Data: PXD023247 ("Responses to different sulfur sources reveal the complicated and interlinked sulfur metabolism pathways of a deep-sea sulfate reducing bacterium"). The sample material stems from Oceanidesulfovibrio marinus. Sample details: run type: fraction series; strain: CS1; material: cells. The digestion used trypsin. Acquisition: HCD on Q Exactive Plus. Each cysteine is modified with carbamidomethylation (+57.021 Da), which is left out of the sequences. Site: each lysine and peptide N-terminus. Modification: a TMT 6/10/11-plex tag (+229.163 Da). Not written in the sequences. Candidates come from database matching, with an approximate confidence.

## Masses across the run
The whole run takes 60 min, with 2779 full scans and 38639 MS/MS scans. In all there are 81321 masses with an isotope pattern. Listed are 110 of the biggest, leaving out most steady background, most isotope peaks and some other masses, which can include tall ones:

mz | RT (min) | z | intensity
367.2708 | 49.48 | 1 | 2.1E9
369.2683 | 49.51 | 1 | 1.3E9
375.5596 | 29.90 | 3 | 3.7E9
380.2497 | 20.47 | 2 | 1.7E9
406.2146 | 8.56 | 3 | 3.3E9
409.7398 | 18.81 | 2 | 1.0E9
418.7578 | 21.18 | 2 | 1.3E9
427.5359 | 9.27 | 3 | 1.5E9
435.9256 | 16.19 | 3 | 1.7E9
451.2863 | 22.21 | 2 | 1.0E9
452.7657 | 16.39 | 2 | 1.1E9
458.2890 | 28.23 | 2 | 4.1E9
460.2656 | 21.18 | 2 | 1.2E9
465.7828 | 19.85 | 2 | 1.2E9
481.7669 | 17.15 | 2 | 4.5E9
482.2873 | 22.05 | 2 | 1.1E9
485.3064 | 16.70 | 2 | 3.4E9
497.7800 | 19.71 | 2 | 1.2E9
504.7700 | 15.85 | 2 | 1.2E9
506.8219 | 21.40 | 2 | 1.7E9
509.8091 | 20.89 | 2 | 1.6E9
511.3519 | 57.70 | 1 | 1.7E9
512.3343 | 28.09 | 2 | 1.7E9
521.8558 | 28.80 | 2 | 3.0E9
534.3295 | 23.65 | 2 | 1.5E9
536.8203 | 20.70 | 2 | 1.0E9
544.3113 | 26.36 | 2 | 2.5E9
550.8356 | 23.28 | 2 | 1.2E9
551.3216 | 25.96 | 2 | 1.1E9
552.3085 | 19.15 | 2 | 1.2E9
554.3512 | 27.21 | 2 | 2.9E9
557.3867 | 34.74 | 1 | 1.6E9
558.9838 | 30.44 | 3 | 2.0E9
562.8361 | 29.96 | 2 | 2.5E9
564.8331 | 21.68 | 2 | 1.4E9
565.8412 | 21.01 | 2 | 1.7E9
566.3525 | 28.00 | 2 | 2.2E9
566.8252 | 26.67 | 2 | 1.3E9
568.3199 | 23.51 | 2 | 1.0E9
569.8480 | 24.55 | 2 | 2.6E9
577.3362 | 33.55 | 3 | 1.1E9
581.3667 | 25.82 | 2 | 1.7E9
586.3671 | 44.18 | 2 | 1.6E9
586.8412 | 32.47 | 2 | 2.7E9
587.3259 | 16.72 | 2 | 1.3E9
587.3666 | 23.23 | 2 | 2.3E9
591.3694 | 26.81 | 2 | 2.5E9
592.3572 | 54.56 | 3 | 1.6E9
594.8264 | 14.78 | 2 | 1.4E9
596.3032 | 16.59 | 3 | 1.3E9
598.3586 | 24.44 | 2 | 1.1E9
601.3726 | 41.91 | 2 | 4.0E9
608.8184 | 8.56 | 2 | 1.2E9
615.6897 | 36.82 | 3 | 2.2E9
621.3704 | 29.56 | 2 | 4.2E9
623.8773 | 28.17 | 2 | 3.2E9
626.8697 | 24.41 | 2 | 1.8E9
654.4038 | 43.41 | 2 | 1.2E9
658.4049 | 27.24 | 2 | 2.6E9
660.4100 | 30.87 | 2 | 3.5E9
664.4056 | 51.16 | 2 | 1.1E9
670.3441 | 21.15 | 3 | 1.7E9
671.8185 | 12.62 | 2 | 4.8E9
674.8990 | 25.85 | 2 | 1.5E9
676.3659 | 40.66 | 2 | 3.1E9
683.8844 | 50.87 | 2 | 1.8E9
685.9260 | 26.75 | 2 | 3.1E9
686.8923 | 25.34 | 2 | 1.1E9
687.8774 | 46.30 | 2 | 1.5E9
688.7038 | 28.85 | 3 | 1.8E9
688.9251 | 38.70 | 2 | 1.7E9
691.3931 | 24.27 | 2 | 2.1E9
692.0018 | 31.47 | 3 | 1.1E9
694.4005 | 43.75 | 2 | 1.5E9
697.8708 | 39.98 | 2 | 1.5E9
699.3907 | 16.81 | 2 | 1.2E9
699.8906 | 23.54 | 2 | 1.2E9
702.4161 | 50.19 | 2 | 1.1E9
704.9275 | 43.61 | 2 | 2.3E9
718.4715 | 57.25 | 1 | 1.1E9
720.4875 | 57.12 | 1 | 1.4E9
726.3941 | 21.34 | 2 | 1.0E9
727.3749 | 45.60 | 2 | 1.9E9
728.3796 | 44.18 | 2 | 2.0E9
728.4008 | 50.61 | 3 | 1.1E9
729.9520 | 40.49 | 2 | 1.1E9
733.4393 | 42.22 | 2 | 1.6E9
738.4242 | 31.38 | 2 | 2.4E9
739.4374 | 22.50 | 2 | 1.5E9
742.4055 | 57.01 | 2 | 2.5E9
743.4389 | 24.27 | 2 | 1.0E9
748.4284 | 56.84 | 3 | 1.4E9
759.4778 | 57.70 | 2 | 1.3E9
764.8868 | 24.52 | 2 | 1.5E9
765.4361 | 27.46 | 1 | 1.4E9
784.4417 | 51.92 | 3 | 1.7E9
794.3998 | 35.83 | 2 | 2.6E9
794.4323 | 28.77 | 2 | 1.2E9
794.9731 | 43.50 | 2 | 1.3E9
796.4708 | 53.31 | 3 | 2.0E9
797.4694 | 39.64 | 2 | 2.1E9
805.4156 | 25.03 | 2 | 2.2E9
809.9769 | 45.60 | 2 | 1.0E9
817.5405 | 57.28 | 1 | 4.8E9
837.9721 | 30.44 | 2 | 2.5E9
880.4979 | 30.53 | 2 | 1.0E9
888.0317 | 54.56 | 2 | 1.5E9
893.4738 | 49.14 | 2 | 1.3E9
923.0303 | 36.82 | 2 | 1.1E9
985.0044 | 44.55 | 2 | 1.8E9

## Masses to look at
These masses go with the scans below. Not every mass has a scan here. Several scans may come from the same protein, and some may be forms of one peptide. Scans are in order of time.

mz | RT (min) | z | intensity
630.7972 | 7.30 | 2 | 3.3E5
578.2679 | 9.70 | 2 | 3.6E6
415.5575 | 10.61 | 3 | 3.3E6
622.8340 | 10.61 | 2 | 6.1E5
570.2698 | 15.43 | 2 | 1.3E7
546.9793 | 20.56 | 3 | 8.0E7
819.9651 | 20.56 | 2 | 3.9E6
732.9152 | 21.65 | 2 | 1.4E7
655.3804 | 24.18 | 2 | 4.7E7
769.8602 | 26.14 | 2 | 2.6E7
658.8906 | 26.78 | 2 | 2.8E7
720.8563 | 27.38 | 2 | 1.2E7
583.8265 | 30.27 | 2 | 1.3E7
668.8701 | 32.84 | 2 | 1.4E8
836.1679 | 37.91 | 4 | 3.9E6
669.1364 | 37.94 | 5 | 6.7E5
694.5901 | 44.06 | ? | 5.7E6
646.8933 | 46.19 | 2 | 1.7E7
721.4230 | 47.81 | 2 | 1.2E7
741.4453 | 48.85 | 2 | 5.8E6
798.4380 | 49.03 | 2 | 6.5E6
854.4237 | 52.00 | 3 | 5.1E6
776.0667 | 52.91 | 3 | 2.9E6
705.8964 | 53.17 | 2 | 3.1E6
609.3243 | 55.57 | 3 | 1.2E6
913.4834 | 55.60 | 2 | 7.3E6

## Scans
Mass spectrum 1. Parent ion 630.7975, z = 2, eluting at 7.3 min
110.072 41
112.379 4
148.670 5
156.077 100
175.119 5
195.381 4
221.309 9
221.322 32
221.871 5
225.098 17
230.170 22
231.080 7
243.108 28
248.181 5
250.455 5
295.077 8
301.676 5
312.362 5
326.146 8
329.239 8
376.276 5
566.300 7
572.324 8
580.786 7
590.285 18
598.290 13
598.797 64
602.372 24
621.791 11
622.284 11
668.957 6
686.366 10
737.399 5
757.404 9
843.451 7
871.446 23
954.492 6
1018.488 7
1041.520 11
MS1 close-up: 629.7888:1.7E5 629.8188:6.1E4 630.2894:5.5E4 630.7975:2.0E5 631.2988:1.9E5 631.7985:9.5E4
Annotated peaks: 110.072 [imm(H)], 156.077 [y1], 225.098 [y2-H2O], 230.170 [cleaved tag], 243.108 [y2], 326.146 [y3-CH4SO], 329.239 [b1], 572.324 [b3], 598.797 [parent-CH4SO++], 621.791 [parent-H2O++], 622.284 [parent-NH3++], 686.366 [b4], 757.404 [b5], 843.451 [a6], 871.446 [b6], 1018.488 [b7], 1041.520 [b8-CH4SO]
Ranking:
  VNENANM[+15.9949]SH (secure)
Protein: Ribonucleoside triphosphate reductase (E8L03_16020, A0ABX6NJY1)

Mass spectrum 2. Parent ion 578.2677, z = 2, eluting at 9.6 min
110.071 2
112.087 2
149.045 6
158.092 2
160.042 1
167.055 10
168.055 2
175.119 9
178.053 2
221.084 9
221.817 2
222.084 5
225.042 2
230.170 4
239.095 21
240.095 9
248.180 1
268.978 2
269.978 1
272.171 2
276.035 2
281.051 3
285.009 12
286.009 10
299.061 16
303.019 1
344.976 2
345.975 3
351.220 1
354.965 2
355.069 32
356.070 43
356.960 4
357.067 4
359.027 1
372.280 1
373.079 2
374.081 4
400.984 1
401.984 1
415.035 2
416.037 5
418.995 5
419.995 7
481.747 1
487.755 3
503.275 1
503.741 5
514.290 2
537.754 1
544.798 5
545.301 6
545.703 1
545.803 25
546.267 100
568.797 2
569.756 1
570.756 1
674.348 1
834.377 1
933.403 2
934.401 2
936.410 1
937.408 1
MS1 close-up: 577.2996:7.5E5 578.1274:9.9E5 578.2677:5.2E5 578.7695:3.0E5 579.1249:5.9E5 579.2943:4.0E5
Annotated peaks: 112.087 [imm(R-NH3)], 158.092 [y1-NH3], 175.119 [y1], 230.170 [cleaved tag], 372.280 [a2], 546.267 [parent-CH4SO++], 569.756 [parent-NH3++], 674.348 [b4], 834.377 [b5]
Ranking:
  GLCNCM[+15.9949]R (probable)
Protein: histidine kinase (E8L03_03605, A0ABX6NCU8)

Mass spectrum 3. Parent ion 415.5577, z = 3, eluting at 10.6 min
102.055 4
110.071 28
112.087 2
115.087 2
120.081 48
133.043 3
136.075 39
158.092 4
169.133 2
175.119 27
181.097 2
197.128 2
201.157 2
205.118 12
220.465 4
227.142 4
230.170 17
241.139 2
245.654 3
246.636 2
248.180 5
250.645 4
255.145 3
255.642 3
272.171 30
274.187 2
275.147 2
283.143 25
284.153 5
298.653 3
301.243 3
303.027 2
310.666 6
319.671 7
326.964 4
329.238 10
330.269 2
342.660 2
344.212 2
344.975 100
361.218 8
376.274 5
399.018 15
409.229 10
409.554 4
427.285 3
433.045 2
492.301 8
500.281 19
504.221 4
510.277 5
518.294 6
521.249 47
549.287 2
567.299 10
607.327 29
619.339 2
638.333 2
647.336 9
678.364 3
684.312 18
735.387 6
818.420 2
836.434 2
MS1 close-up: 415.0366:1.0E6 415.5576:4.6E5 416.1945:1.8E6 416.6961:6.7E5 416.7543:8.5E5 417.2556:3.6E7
Annotated peaks: 110.071 [imm(H)], 112.087 [imm(R-NH3)], 136.075 [imm(Y)], 158.092 [y1-NH3], 175.119 [y1], 205.118 [y3++], 230.170 [cleaved tag], 246.636 [y4-H2O++], 255.145 [y2-NH3], 255.642 [y4++], 272.171 [y2], 275.147 [y5-H2O++], 284.153 [y5++], 301.243 [a1], 310.666 [y6-H2O++], 319.671 [y6++], 329.238 [b1], 409.229 [y3], 409.554 [parent-H2O+++], 492.301 [b2], 510.277 [y4], 549.287 [y5-H2O], 567.299 [y5], 607.327 [b3], 638.333 [y6], 678.364 [b4], 735.387 [b5], 818.420 [b6-H2O], 836.434 [b6]
Ranking:
  VYDAGTHPR (secure)
Protein: Peptidoglycan binding domain-containing protein (E8L03_08195, A0ABX6NE79)

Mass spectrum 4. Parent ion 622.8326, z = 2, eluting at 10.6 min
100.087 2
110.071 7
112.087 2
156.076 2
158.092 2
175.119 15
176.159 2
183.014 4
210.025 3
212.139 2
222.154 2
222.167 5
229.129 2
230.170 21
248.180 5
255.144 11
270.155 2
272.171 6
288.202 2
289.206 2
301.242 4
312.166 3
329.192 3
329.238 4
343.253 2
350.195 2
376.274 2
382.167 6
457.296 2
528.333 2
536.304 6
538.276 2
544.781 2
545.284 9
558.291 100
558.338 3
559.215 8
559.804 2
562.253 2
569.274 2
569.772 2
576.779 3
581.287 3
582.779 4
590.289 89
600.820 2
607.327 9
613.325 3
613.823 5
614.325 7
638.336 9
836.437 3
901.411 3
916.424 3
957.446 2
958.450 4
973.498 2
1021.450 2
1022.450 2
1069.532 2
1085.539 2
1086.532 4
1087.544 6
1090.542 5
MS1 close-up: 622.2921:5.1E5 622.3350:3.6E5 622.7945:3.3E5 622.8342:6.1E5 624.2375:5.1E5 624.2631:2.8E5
Same neutral mass as scan 3, at another charge and at about the same time. Shared peaks include scan 3's b1, b3, b6, y1, y2 and y6.
Annotated peaks: 110.071 [imm(H)], 112.087 [imm(R-NH3)], 158.092 [y1-NH3], 175.119 [y1], 230.170 [cleaved tag], 255.144 [y2-NH3], 272.171 [y2], 301.242 [a1], 329.238 [b1], 607.327 [b3], 613.823 [parent-H2O++], 638.336 [y6], 836.437 [b6], 916.424 [y8], 973.498 [b7]
Ranking:
  VYDAGTHPR (secure)
Protein: Peptidoglycan binding domain-containing protein (E8L03_08195, A0ABX6NE79)

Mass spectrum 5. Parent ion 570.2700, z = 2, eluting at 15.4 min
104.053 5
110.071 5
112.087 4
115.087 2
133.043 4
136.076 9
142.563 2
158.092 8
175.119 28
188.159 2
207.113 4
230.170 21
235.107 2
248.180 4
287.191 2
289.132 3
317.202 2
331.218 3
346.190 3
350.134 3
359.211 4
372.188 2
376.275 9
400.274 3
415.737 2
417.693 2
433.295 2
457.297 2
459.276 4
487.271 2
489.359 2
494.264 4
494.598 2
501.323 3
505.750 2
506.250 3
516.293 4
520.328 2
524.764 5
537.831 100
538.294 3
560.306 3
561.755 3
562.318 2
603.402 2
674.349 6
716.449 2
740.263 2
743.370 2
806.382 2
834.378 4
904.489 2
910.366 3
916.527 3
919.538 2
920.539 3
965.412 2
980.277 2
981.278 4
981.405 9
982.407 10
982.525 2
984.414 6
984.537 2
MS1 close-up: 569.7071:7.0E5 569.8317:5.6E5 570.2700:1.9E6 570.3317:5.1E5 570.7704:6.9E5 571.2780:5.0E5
Relative to scan 2, the neutral mass is about 16.00 Da lighter. Shared peaks include that scan's b4, b5 and y1.
Annotated peaks: 104.053 [imm(M)], 112.087 [imm(R-NH3)], 133.043 [imm(C(cam))], 158.092 [y1-NH3], 175.119 [y1], 230.170 [cleaved tag], 287.191 [b1], 289.132 [y2-NH3], 400.274 [b2], 560.306 [b3], 561.755 [parent-NH3++], 674.349 [b4], 740.263 [y5], 806.382 [a5], 834.378 [b5], 965.412 [b6]
Ranking:
  GLCNCMR (secure)
Protein: histidine kinase (E8L03_03605, A0ABX6NCU8)

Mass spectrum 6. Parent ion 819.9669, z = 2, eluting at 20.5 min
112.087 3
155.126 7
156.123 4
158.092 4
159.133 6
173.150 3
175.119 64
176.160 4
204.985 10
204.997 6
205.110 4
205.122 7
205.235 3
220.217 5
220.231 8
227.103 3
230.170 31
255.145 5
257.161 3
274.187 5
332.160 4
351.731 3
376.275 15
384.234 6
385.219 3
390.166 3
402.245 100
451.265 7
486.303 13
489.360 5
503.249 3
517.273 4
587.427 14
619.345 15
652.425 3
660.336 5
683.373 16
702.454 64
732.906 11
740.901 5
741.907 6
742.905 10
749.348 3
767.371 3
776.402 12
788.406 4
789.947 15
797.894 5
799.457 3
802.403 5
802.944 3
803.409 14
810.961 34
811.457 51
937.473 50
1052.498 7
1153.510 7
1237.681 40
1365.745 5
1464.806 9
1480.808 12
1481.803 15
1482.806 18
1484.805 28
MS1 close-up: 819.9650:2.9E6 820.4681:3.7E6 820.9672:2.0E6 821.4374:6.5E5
Annotated peaks: 112.087 [imm(R-NH3)], 158.092 [y1-NH3], 175.119 [y1], 230.170 [cleaved tag], 257.161 [y2-NH3], 274.187 [y2], 332.160 [y5-NH3++], 384.234 [y3-H2O], 385.219 [y3-NH3], 402.245 [y3], 517.273 [y4], 587.427 [b1], 619.345 [b7++], 683.373 [b8++], 702.454 [b2], 732.906 [b9++], 767.371 [y6], 810.961 [parent-H2O++], 811.457 [parent-NH3++], 937.473 [y8], 1052.498 [y9], 1237.681 [b7], 1365.745 [b8], 1464.806 [b9]
Ranking:
  KDGLSYDQVR (secure)
Protein: Ribonucleoside triphosphate reductase (E8L03_16020, A0ABX6NJY1)

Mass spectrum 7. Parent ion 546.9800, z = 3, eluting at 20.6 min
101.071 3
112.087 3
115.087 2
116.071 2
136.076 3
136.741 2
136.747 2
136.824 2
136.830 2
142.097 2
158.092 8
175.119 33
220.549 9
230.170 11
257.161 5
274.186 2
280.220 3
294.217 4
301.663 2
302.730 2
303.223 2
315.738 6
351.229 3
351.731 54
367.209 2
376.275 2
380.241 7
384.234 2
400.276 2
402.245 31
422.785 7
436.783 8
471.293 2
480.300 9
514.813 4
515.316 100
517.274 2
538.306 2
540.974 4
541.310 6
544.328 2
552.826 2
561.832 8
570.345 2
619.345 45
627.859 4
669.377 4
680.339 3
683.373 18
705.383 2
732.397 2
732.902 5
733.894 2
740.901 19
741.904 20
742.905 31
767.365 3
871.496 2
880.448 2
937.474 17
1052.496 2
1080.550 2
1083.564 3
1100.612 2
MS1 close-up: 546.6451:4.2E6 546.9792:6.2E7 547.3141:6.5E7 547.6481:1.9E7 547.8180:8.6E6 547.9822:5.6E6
Same neutral mass as scan 6, in a different charge state and at about the same time. Shared peaks include that scan's b9++, y1, y2, y3, y4, y6, y8 and y9.
Annotated peaks: 101.071 [imm(Q)], 112.087 [imm(R-NH3)], 136.076 [imm(Y)], 158.092 [y1-NH3], 175.119 [y1], 230.170 [cleaved tag], 257.161 [y2-NH3], 274.186 [y2], 294.217 [b1++], 351.731 [b2++], 380.241 [b3++], 384.234 [y3-H2O], 402.245 [y3], 436.783 [b4++], 471.293 [b5-H2O++], 480.300 [b5++], 517.274 [y4], 540.974 [parent-H2O+++], 541.310 [parent-H2O+++ isotope], 552.826 [b6-H2O++], 561.832 [b6++], 619.345 [b7++], 680.339 [y5], 683.373 [b8++], 732.902 [b9++], 767.365 [y6], 880.448 [y7], 937.474 [y8], 1052.496 [y9]
Ranking:
  KDGLSYDQVR (secure)
Protein: Ribonucleoside triphosphate reductase (E8L03_16020, A0ABX6NJY1)

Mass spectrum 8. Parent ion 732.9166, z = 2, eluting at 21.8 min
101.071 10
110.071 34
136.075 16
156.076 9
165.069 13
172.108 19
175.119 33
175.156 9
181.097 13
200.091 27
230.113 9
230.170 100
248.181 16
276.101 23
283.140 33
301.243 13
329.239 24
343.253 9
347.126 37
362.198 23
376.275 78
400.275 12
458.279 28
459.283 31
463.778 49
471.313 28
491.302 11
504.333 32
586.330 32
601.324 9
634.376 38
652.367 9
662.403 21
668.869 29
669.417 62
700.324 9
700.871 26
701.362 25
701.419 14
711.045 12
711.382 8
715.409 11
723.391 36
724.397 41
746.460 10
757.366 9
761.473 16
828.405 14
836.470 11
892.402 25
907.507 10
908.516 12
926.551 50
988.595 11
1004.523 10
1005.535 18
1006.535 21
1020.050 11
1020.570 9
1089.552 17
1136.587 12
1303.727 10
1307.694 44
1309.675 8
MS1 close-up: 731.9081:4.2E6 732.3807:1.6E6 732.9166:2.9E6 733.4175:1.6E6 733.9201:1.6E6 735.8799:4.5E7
Annotated peaks: 101.071 [imm(Q)], 230.170 [cleaved tag], 301.243 [a1], 329.239 [b1], 376.275 [y1], 491.302 [y2], 724.397 [parent-NH3++], 1089.552 [b7], 1136.587 [y7]
Ranking:
  VQNQFQDK (probable)
Protein: Uncharacterized protein (E8L03_12250, A0ABX6NGF7)

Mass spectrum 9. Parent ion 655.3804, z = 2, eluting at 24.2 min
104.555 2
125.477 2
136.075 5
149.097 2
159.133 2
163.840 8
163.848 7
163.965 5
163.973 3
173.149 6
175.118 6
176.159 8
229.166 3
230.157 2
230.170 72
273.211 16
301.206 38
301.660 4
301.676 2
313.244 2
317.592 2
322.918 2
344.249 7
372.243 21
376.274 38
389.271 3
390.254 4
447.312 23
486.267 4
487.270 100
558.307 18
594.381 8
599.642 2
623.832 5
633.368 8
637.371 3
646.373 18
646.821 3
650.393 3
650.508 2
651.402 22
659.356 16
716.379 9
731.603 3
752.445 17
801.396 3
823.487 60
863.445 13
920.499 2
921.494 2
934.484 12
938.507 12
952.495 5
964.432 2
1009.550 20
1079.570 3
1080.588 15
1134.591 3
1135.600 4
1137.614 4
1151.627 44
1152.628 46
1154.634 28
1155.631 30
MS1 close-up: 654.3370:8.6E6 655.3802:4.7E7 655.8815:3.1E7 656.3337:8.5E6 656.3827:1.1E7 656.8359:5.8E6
Annotated peaks: 230.170 [cleaved tag], 273.211 [a1], 301.206 [b1], 344.249 [a2], 372.243 [b2], 376.274 [y1], 447.312 [y2], 487.270 [b3], 558.307 [b4], 594.381 [y3], 646.373 [parent-H2O++], 651.402 [y4], 659.356 [b5], 716.379 [b6], 752.445 [y5], 823.487 [y6], 863.445 [b7], 920.499 [y7-H2O], 921.494 [y7-NH3], 934.484 [b8], 938.507 [y7], 1009.550 [y8]
Ranking:
  AADATGFAK (secure)
Protein: histidine kinase (E8L03_03605, A0ABX6NCU8)

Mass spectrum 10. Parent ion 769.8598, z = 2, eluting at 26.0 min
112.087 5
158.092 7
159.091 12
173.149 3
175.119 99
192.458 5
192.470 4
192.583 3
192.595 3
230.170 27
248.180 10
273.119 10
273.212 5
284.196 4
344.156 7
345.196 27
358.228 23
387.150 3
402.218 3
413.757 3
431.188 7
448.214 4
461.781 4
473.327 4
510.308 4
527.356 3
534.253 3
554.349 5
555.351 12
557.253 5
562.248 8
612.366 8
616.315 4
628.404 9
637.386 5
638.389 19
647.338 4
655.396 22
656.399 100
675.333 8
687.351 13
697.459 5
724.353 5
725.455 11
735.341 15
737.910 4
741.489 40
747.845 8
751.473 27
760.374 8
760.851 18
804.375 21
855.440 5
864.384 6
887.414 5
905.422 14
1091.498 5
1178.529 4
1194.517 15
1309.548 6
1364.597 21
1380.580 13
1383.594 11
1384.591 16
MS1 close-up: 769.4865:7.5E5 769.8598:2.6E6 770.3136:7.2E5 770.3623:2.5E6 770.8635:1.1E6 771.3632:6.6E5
Annotated peaks: 112.087 [imm(R-NH3)], 158.092 [y1-NH3], 159.091 [imm(W)], 175.119 [y1], 230.170 [cleaved tag], 273.119 [y2-NH3], 344.156 [y3-NH3], 345.196 [b1], 402.218 [b2], 431.188 [y4-NH3], 448.214 [y4], 534.253 [a3], 562.248 [b3], 647.338 [a4], 675.333 [b4], 735.341 [y6], 760.851 [parent-H2O++], 804.375 [b5], 864.384 [y7], 887.414 [b6-H2O], 905.422 [b6], 1091.498 [b7], 1178.529 [b8], 1194.517 [y10], 1364.597 [b10]
Ranking:
  DGCLETWSADR (secure)
Protein: Ribonucleoside triphosphate reductase (E8L03_16020, A0ABX6NJY1)

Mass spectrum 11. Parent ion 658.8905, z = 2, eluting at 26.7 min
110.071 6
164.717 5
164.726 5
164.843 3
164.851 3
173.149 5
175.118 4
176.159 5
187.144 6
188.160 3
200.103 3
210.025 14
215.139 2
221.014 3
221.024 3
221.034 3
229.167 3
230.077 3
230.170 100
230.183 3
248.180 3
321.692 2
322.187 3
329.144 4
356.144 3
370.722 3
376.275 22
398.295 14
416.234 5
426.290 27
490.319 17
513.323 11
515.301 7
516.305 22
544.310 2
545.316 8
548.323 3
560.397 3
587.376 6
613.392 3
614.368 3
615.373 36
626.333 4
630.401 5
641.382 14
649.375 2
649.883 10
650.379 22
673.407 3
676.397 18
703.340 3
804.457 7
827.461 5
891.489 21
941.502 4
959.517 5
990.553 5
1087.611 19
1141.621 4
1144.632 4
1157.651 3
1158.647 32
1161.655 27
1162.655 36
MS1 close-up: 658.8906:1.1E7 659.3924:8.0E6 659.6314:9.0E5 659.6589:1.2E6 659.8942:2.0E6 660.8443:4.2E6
Annotated peaks: 230.170 [cleaved tag], 376.275 [y1], 398.295 [a2], 426.290 [b2], 490.319 [y2], 513.323 [b3], 641.382 [b4], 649.883 [parent-H2O++], 650.379 [parent-NH3++], 676.397 [y3], 804.457 [y4], 827.461 [b5], 891.489 [y5], 941.502 [b6], 990.553 [y6]
Ranking:
  PVSQWNK (secure)
Protein: Ribonucleoside triphosphate reductase (E8L03_16020, A0ABX6NJY1)

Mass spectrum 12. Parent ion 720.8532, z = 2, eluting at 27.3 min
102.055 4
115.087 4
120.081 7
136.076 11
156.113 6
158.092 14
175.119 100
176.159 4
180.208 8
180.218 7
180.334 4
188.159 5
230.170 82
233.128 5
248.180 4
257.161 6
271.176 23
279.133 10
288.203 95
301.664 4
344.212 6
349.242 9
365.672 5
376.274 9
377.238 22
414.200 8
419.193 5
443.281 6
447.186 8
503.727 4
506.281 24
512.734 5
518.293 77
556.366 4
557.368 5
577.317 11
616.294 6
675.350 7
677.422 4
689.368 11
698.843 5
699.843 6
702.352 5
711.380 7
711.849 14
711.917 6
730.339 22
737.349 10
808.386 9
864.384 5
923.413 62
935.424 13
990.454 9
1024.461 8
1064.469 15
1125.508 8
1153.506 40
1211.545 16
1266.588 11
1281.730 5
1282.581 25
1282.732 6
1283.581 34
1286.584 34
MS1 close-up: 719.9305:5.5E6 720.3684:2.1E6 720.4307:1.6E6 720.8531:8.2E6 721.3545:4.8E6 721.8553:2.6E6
Annotated peaks: 102.055 [imm(E)], 120.081 [imm(F)], 158.092 [y1-NH3], 175.119 [y1], 230.170 [cleaved tag], 271.176 [y2-NH3], 288.203 [y2], 349.242 [a1], 377.238 [b1], 506.281 [b2], 518.293 [y4], 577.317 [b3], 616.294 [y5-NH3], 711.849 [parent-H2O++], 737.349 [b4], 808.386 [b5], 864.384 [y7], 923.413 [b6], 935.424 [y8], 1024.461 [b7], 1064.469 [y9], 1125.508 [a8], 1153.506 [b8], 1266.588 [b9]
Ranking:
  FEACADTELR (secure)
Protein: Peptidoglycan binding domain-containing protein (E8L03_08195, A0ABX6NE79)

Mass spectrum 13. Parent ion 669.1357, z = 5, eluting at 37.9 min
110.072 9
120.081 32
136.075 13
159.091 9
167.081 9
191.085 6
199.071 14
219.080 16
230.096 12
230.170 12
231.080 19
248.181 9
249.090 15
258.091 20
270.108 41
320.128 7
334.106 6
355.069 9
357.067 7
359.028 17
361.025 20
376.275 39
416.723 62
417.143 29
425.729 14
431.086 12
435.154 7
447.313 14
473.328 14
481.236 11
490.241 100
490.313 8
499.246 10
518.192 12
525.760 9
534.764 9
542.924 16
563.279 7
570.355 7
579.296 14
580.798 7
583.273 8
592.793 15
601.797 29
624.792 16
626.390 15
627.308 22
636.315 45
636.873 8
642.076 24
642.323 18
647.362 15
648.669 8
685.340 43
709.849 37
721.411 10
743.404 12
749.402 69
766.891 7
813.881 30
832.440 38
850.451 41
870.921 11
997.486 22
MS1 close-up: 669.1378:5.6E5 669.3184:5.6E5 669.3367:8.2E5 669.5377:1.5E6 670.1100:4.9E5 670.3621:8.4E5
Annotated peaks: 110.072 [imm(H)], 120.081 [imm(F)], 230.170 [cleaved tag], 376.275 [y1], 542.924 [y12+++], 563.279 [b8-H2O++], 570.355 [y3], 627.308 [b9-H2O++], 636.315 [b9++], 685.340 [y10++], 709.849 [b10++], 743.404 [b4], 813.881 [y12++]
Ranking:
  HQFTPESSQFLLAPCPQCGEDLGHK (probable)
Protein: Hydrogenase maturation factor HypA (hypA, A0A6P1ZD62)

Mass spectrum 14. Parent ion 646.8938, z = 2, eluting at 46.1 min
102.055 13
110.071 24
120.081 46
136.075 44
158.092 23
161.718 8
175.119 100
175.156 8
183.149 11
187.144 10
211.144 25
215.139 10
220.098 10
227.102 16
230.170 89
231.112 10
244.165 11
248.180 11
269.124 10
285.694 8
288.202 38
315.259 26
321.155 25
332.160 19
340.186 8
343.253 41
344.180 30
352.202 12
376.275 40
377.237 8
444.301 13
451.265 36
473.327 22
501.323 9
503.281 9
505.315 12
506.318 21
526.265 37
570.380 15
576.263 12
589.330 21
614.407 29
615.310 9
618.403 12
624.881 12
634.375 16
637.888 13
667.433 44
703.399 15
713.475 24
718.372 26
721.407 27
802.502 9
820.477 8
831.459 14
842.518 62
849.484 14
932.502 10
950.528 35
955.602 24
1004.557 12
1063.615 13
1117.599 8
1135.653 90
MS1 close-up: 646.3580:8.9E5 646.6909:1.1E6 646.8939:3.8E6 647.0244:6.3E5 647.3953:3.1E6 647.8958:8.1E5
Annotated peaks: 102.055 [imm(E)], 136.075 [imm(Y)], 158.092 [y1-NH3], 175.119 [y1], 230.170 [cleaved tag], 315.259 [a1], 321.155 [y2-NH3], 343.253 [b1], 444.301 [b2], 451.265 [y3], 473.327 [a3], 501.323 [b3], 614.407 [b4], 637.888 [parent-H2O++], 713.475 [b5], 842.518 [b6], 849.484 [y7], 950.528 [y8], 955.602 [b7]
Ranking:
  LTGIVELYR (secure)
Protein: Uncharacterized protein (E8L03_12250, A0ABX6NGF7)

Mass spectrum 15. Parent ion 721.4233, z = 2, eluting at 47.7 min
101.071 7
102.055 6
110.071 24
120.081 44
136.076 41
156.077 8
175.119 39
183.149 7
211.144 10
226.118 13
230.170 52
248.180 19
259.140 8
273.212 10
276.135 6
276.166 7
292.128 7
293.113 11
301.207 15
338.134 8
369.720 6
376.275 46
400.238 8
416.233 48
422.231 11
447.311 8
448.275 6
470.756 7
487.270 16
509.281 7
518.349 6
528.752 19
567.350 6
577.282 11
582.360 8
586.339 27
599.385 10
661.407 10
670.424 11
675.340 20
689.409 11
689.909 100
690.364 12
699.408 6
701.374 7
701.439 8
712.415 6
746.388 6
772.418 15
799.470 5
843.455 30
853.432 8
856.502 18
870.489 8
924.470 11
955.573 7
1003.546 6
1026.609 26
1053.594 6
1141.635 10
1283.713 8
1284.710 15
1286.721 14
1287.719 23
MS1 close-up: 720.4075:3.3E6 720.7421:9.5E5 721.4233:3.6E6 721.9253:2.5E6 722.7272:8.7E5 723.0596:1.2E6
Annotated peaks: 175.119 [y1], 230.170 [cleaved tag], 259.140 [y2-NH3], 273.212 [a1], 276.166 [y2], 301.207 [b1], 416.233 [b2], 487.270 [b3], 582.360 [y5-NH3], 586.339 [b4], 599.385 [y5], 670.424 [y6], 712.415 [parent-H2O++], 772.418 [b5], 843.455 [b6], 856.502 [y7], 955.573 [y8], 1026.609 [y9], 1053.594 [b8], 1141.635 [y10]
Ranking:
  ADAVWAPLITR (secure)
Protein: Peptidoglycan binding domain-containing protein (E8L03_08195, A0ABX6NE79)

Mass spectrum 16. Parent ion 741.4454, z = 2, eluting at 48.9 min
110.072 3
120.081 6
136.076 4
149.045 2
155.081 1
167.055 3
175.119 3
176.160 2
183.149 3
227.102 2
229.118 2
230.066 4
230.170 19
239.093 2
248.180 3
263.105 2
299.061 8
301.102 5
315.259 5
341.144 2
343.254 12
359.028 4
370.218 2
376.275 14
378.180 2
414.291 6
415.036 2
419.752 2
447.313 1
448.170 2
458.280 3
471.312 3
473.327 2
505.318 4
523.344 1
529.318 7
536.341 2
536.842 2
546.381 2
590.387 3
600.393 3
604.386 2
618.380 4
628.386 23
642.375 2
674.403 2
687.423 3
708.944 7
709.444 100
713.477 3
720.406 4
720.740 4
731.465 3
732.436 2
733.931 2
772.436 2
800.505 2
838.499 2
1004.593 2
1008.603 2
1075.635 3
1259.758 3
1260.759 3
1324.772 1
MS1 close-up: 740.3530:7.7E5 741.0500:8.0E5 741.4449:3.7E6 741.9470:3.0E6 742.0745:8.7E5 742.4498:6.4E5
Annotated peaks: 120.081 [imm(F)], 230.170 [cleaved tag], 315.259 [a1], 343.254 [b1], 376.275 [y1], 414.291 [b2], 471.312 [b3], 505.318 [y2], 590.387 [a4], 604.386 [y3], 618.380 [b4], 687.423 [y4-CH4SO], 709.444 [parent-CH4SO++], 731.465 [b5], 732.436 [parent-H2O++], 800.505 [y5-CH4SO], 1004.593 [y7-CH4SO], 1075.635 [y8-CH4SO]
Ranking:
  LAGFLM[+15.9949]VEK (secure)
Protein: Flavodoxin family protein (E8L03_04890, A0ABX6NCJ3)

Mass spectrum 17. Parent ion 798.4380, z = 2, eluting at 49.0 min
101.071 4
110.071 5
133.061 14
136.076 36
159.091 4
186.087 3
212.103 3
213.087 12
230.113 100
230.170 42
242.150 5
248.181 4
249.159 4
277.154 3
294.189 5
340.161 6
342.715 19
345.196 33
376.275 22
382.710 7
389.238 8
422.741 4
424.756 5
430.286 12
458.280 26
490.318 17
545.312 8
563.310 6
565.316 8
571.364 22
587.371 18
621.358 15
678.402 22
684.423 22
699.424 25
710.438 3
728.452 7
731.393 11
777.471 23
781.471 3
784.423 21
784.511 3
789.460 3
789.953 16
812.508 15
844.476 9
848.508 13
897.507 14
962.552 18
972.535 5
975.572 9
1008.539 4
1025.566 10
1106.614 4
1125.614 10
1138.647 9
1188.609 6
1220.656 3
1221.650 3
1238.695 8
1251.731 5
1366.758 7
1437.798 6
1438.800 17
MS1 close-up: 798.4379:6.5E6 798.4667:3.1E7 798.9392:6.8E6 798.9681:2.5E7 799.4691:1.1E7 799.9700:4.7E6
Annotated peaks: 101.071 [imm(Q)], 133.061 [y1], 136.076 [imm(Y)], 212.103 [y2-H2O], 213.087 [y2-NH3], 230.113 [y2], 230.170 [cleaved tag], 340.161 [y3-H2O], 565.316 [b3], 678.402 [b4], 777.471 [b5], 848.508 [b6], 962.552 [b7], 1125.614 [b8], 1238.695 [b9], 1366.758 [b10]
Ranking:
  TYALVANYLQPN (secure)
Protein: Flavodoxin family protein (E8L03_04890, A0ABX6NCJ3)

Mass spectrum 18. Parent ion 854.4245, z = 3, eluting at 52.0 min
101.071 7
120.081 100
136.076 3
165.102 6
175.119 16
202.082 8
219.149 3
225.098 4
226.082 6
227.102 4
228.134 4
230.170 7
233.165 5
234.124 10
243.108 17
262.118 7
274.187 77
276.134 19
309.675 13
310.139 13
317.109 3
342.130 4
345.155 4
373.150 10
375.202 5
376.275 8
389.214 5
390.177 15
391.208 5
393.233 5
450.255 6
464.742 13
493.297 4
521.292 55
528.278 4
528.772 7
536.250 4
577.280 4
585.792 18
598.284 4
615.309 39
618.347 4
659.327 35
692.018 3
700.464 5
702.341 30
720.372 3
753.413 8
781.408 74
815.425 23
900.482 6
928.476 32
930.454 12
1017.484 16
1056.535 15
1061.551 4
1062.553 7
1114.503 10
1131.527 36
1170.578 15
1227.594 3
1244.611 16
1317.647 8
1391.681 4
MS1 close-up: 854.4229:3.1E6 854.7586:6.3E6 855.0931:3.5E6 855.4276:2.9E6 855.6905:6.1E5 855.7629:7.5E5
Annotated peaks: 101.071 [imm(Q)], 120.081 [imm(F)], 136.076 [imm(Y)], 175.119 [y1], 202.082 [int NS], 227.102 [int PE], 228.134 [int IN], 230.170 [cleaved tag], 234.124 [int NF-CO], 243.108 [int QN], 262.118 [int NF], 274.187 [y2], 276.134 [int FQ], 317.109 [int NSD], 342.130 [int PED], 375.202 [int NFI], 389.214 [y3], 390.177 [int FQN], 393.233 [b1], 450.255 [b2], 493.297 [a3], 521.292 [b3], 536.250 [int PYFQ], 598.284 [y5-NH3], 615.309 [y5], 618.347 [b4], 702.341 [y6], 753.413 [a5], 781.408 [b5], 815.425 [y7], 900.482 [a6], 928.476 [b6], 930.454 [y8], 1017.484 [y9], 1056.535 [b7], 1114.503 [y10-NH3], 1131.527 [y10], 1170.578 [b8], 1227.594 [y11-NH3], 1244.611 [y11], 1317.647 [b9], 1391.681 [y12]
Ranking:
  YGAPYFQNFINSDLSPEDVR (secure)
Protein: Ribonucleoside triphosphate reductase (E8L03_16020, A0ABX6NJY1)

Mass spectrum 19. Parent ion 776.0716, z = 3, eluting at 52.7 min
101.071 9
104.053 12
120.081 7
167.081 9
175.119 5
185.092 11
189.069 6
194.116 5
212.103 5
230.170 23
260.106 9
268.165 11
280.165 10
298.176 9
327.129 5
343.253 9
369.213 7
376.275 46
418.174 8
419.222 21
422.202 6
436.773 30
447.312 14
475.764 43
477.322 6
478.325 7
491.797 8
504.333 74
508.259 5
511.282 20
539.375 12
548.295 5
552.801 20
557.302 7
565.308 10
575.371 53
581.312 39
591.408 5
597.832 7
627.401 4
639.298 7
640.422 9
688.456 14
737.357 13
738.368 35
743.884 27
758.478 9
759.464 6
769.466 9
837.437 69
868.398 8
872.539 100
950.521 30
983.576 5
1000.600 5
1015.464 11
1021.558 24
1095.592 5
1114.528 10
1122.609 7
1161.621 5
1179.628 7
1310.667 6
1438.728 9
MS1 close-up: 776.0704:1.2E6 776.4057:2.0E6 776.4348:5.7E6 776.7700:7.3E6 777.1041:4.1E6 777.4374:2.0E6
Annotated peaks: 101.071 [imm(Q)], 104.053 [imm(M)], 120.081 [imm(F)], 175.119 [y1], 230.170 [cleaved tag], 343.253 [b1], 539.375 [b3], 565.308 [y4], 640.422 [b4], 737.357 [y6], 769.466 [b5], 868.398 [y7], 1015.464 [y8], 1095.592 [b8-H2O], 1114.528 [y9]
Ranking:
  LPVTEQDTVVFMGDYINR (probable)
Protein: Serine/threonine protein phosphatase (E8L03_12525, A0ABX6NGH3)

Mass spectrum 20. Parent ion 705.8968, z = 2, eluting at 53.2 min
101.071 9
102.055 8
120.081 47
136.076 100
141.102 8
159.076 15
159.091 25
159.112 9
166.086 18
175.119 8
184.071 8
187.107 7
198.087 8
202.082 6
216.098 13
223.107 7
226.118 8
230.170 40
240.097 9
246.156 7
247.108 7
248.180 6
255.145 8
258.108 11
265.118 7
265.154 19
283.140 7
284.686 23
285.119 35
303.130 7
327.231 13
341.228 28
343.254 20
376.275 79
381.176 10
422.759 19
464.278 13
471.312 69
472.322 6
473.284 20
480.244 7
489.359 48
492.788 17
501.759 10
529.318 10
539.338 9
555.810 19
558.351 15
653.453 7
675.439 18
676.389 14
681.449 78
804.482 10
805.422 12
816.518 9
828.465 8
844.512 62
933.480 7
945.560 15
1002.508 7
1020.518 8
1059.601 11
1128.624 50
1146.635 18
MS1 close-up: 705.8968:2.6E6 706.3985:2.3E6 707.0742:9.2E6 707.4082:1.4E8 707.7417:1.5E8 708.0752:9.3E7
Annotated peaks: 101.071 [imm(Q)], 120.081 [imm(F)], 136.076 [imm(Y)], 159.076 [int TG], 159.112 [int SV-CO], 166.086 [y1], 184.071 [int GGS-H2O], 187.107 [int SV], 198.087 [int TGG-H2O], 202.082 [int GGS], 216.098 [int TGG], 226.118 [int QP], 230.170 [cleaved tag], 247.108 [int YT-H2O], 265.118 [int YT], 265.154 [y2], 303.130 [int TGGS], 343.254 [b1], 471.312 [b2], 653.453 [a4], 681.449 [b4], 816.518 [a5], 844.512 [b5], 945.560 [b6], 1059.601 [b8], 1128.624 [b9-H2O], 1146.635 [b9]
Ranking:
  LQPLYTGGSVF (secure)
Protein: Ribonucleoside triphosphate reductase (E8L03_16020, A0ABX6NJY1)

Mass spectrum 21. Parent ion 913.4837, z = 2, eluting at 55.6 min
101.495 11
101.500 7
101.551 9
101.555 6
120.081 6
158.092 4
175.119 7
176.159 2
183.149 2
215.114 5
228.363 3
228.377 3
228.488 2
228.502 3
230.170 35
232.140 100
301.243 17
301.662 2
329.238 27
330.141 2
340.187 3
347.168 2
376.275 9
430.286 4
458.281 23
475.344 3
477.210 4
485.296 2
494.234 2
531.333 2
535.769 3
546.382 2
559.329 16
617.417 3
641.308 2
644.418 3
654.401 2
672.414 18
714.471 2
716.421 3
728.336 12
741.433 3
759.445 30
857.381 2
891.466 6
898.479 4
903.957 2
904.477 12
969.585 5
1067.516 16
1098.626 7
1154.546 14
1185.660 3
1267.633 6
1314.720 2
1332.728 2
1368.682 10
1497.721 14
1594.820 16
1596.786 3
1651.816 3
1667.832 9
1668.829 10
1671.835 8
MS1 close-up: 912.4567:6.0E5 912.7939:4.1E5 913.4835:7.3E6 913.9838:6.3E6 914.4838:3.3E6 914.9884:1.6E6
Annotated peaks: 120.081 [imm(F)], 158.092 [y1-NH3], 175.119 [y1], 215.114 [y2-NH3], 230.170 [cleaved tag], 232.140 [y2], 301.243 [a1], 329.238 [b1], 330.141 [y3-NH3], 340.187 [int PIE], 347.168 [y3], 430.286 [a2], 458.281 [b2], 477.210 [y4-NH3], 494.234 [y4], 531.333 [a3], 559.329 [b3], 641.308 [y5], 644.418 [a4], 654.401 [b4-H2O], 672.414 [b4], 728.336 [y6], 741.433 [b5-H2O], 759.445 [b5], 857.381 [y7], 904.477 [parent-H2O++], 969.585 [b7], 1067.516 [y9], 1098.626 [b8], 1154.546 [y10], 1185.660 [b9], 1267.633 [y11], 1314.720 [b10-H2O], 1332.728 [b10], 1368.682 [y12], 1497.721 [y13], 1594.820 [b12]
Ranking:
  VETLSPIESFFDGR (secure)
Protein: tRNA 2-thiocytidine biosynthesis protein TtcA (DQK91_15760, A0A6P1ZES8)

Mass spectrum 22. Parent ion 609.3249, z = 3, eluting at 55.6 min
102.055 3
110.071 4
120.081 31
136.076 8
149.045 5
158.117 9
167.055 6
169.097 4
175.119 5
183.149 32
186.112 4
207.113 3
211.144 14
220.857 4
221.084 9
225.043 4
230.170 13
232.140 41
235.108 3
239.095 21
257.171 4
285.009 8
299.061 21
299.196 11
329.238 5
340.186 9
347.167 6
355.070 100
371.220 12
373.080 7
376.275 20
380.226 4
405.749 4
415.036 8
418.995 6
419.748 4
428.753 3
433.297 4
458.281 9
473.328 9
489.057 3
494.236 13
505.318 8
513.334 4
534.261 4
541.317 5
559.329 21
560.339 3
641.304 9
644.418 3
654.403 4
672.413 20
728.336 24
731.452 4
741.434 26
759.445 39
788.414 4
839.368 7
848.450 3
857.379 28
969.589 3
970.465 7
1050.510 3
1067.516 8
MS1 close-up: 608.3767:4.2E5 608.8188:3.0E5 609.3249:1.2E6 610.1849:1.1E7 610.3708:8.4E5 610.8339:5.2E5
Same neutral mass as scan 21, in a different charge state and at about the same time. The peaks in common include scan 21's y1, y2, y3, y4, y5, y6, y7 and y9.
Annotated peaks: 102.055 [imm(E)], 120.081 [imm(F)], 175.119 [y1], 183.149 [int PI-CO], 207.113 [int SF-CO], 211.144 [int PI], 230.170 [cleaved tag], 232.140 [y2], 235.108 [int SF], 329.238 [b1], 340.186 [int PIE], 347.167 [y3], 458.281 [b2], 494.236 [y4], 534.261 [y9++], 541.317 [b3-H2O], 559.329 [b3], 641.304 [y5], 644.418 [a4], 654.403 [b4-H2O], 672.413 [b4], 728.336 [y6], 731.452 [a5], 741.434 [b5-H2O], 759.445 [b5], 839.368 [y7-H2O], 857.379 [y7], 969.589 [b7], 970.465 [y8], 1067.516 [y9]
Ranking:
  VETLSPIESFFDGR (secure)
Protein: tRNA 2-thiocytidine biosynthesis protein TtcA (DQK91_15760, A0A6P1ZES8)

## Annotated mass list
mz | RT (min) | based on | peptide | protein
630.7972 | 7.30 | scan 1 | VNENANM[+15.9949]SH | Ribonucleoside triphosphate reductase (A0ABX6NJY1)
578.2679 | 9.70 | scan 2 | GLCNCM[+15.9949]R | histidine kinase (A0ABX6NCU8)
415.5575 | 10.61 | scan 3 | VYDAGTHPR | Peptidoglycan binding domain-containing protein (A0ABX6NE79)
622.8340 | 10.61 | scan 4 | VYDAGTHPR | Peptidoglycan binding domain-containing protein (A0ABX6NE79)
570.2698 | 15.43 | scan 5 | GLCNCMR | histidine kinase (A0ABX6NCU8)
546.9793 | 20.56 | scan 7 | KDGLSYDQVR | Ribonucleoside triphosphate reductase (A0ABX6NJY1)
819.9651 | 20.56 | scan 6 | KDGLSYDQVR | Ribonucleoside triphosphate reductase (A0ABX6NJY1)
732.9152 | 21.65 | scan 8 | VQNQFQDK | Uncharacterized protein (A0ABX6NGF7)
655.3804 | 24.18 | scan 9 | AADATGFAK | histidine kinase (A0ABX6NCU8)
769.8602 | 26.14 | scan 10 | DGCLETWSADR | Ribonucleoside triphosphate reductase (A0ABX6NJY1)
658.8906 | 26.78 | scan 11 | PVSQWNK | Ribonucleoside triphosphate reductase (A0ABX6NJY1)
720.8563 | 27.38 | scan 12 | FEACADTELR | Peptidoglycan binding domain-containing protein (A0ABX6NE79)
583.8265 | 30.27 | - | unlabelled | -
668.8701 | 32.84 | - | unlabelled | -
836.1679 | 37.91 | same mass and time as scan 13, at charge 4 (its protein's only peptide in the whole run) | HQFTPESSQFLLAPCPQCGEDLGHK | hypA (rests on one peptide)
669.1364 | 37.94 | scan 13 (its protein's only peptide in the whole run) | HQFTPESSQFLLAPCPQCGEDLGHK | hypA (rests on one peptide)
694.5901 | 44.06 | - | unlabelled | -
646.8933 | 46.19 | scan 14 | LTGIVELYR | Uncharacterized protein (A0ABX6NGF7)
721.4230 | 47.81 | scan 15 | ADAVWAPLITR | Peptidoglycan binding domain-containing protein (A0ABX6NE79)
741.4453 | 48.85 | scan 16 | LAGFLM[+15.9949]VEK | Flavodoxin family protein (A0ABX6NCJ3)
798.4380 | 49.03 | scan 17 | TYALVANYLQPN | Flavodoxin family protein (A0ABX6NCJ3)
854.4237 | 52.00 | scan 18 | YGAPYFQNFINSDLSPEDVR | Ribonucleoside triphosphate reductase (A0ABX6NJY1)
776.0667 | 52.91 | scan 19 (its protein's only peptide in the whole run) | LPVTEQDTVVFMGDYINR | Serine/threonine protein phosphatase (A0ABX6NGH3) (rests on one peptide)
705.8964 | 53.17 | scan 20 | LQPLYTGGSVF | Ribonucleoside triphosphate reductase (A0ABX6NJY1)
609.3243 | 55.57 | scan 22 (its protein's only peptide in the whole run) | VETLSPIESFFDGR | tRNA 2-thiocytidine biosynthesis protein TtcA (A0A6P1ZES8) (rests on one peptide)
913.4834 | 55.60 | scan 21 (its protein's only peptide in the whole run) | VETLSPIESFFDGR | tRNA 2-thiocytidine biosynthesis protein TtcA (A0A6P1ZES8) (rests on one peptide)

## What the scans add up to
- Scans 1, 6, 7, 10, 11, 18 and 20: 6 peptides of Ribonucleoside triphosphate reductase (E8L03_16020, A0ABX6NJY1). These scans cover residues 9-19, 116-124, 236-245, 354-373, 579-589 and 660-666 of its 688 residues.
- Scans 2, 5 and 9: 2 peptides of histidine kinase (E8L03_03605, A0ABX6NCU8). These scans cover residues 95-101 and 257-265 of its 620 residues.
- Scans 3, 4, 12 and 15: 3 peptides of Peptidoglycan binding domain-containing protein (E8L03_08195, A0ABX6NE79). These scans cover residues 37-47, 163-171 and 543-552 of its 670 residues.
- Scans 8 and 14: 2 peptides of Uncharacterized protein (E8L03_12250, A0ABX6NGF7). These scans cover residues 75-91 of its 238 residues.
- Scans 16 and 17: 2 peptides of Flavodoxin family protein (E8L03_04890, A0ABX6NCJ3). These scans cover residues 103-114 and 148-156 of its 188 residues.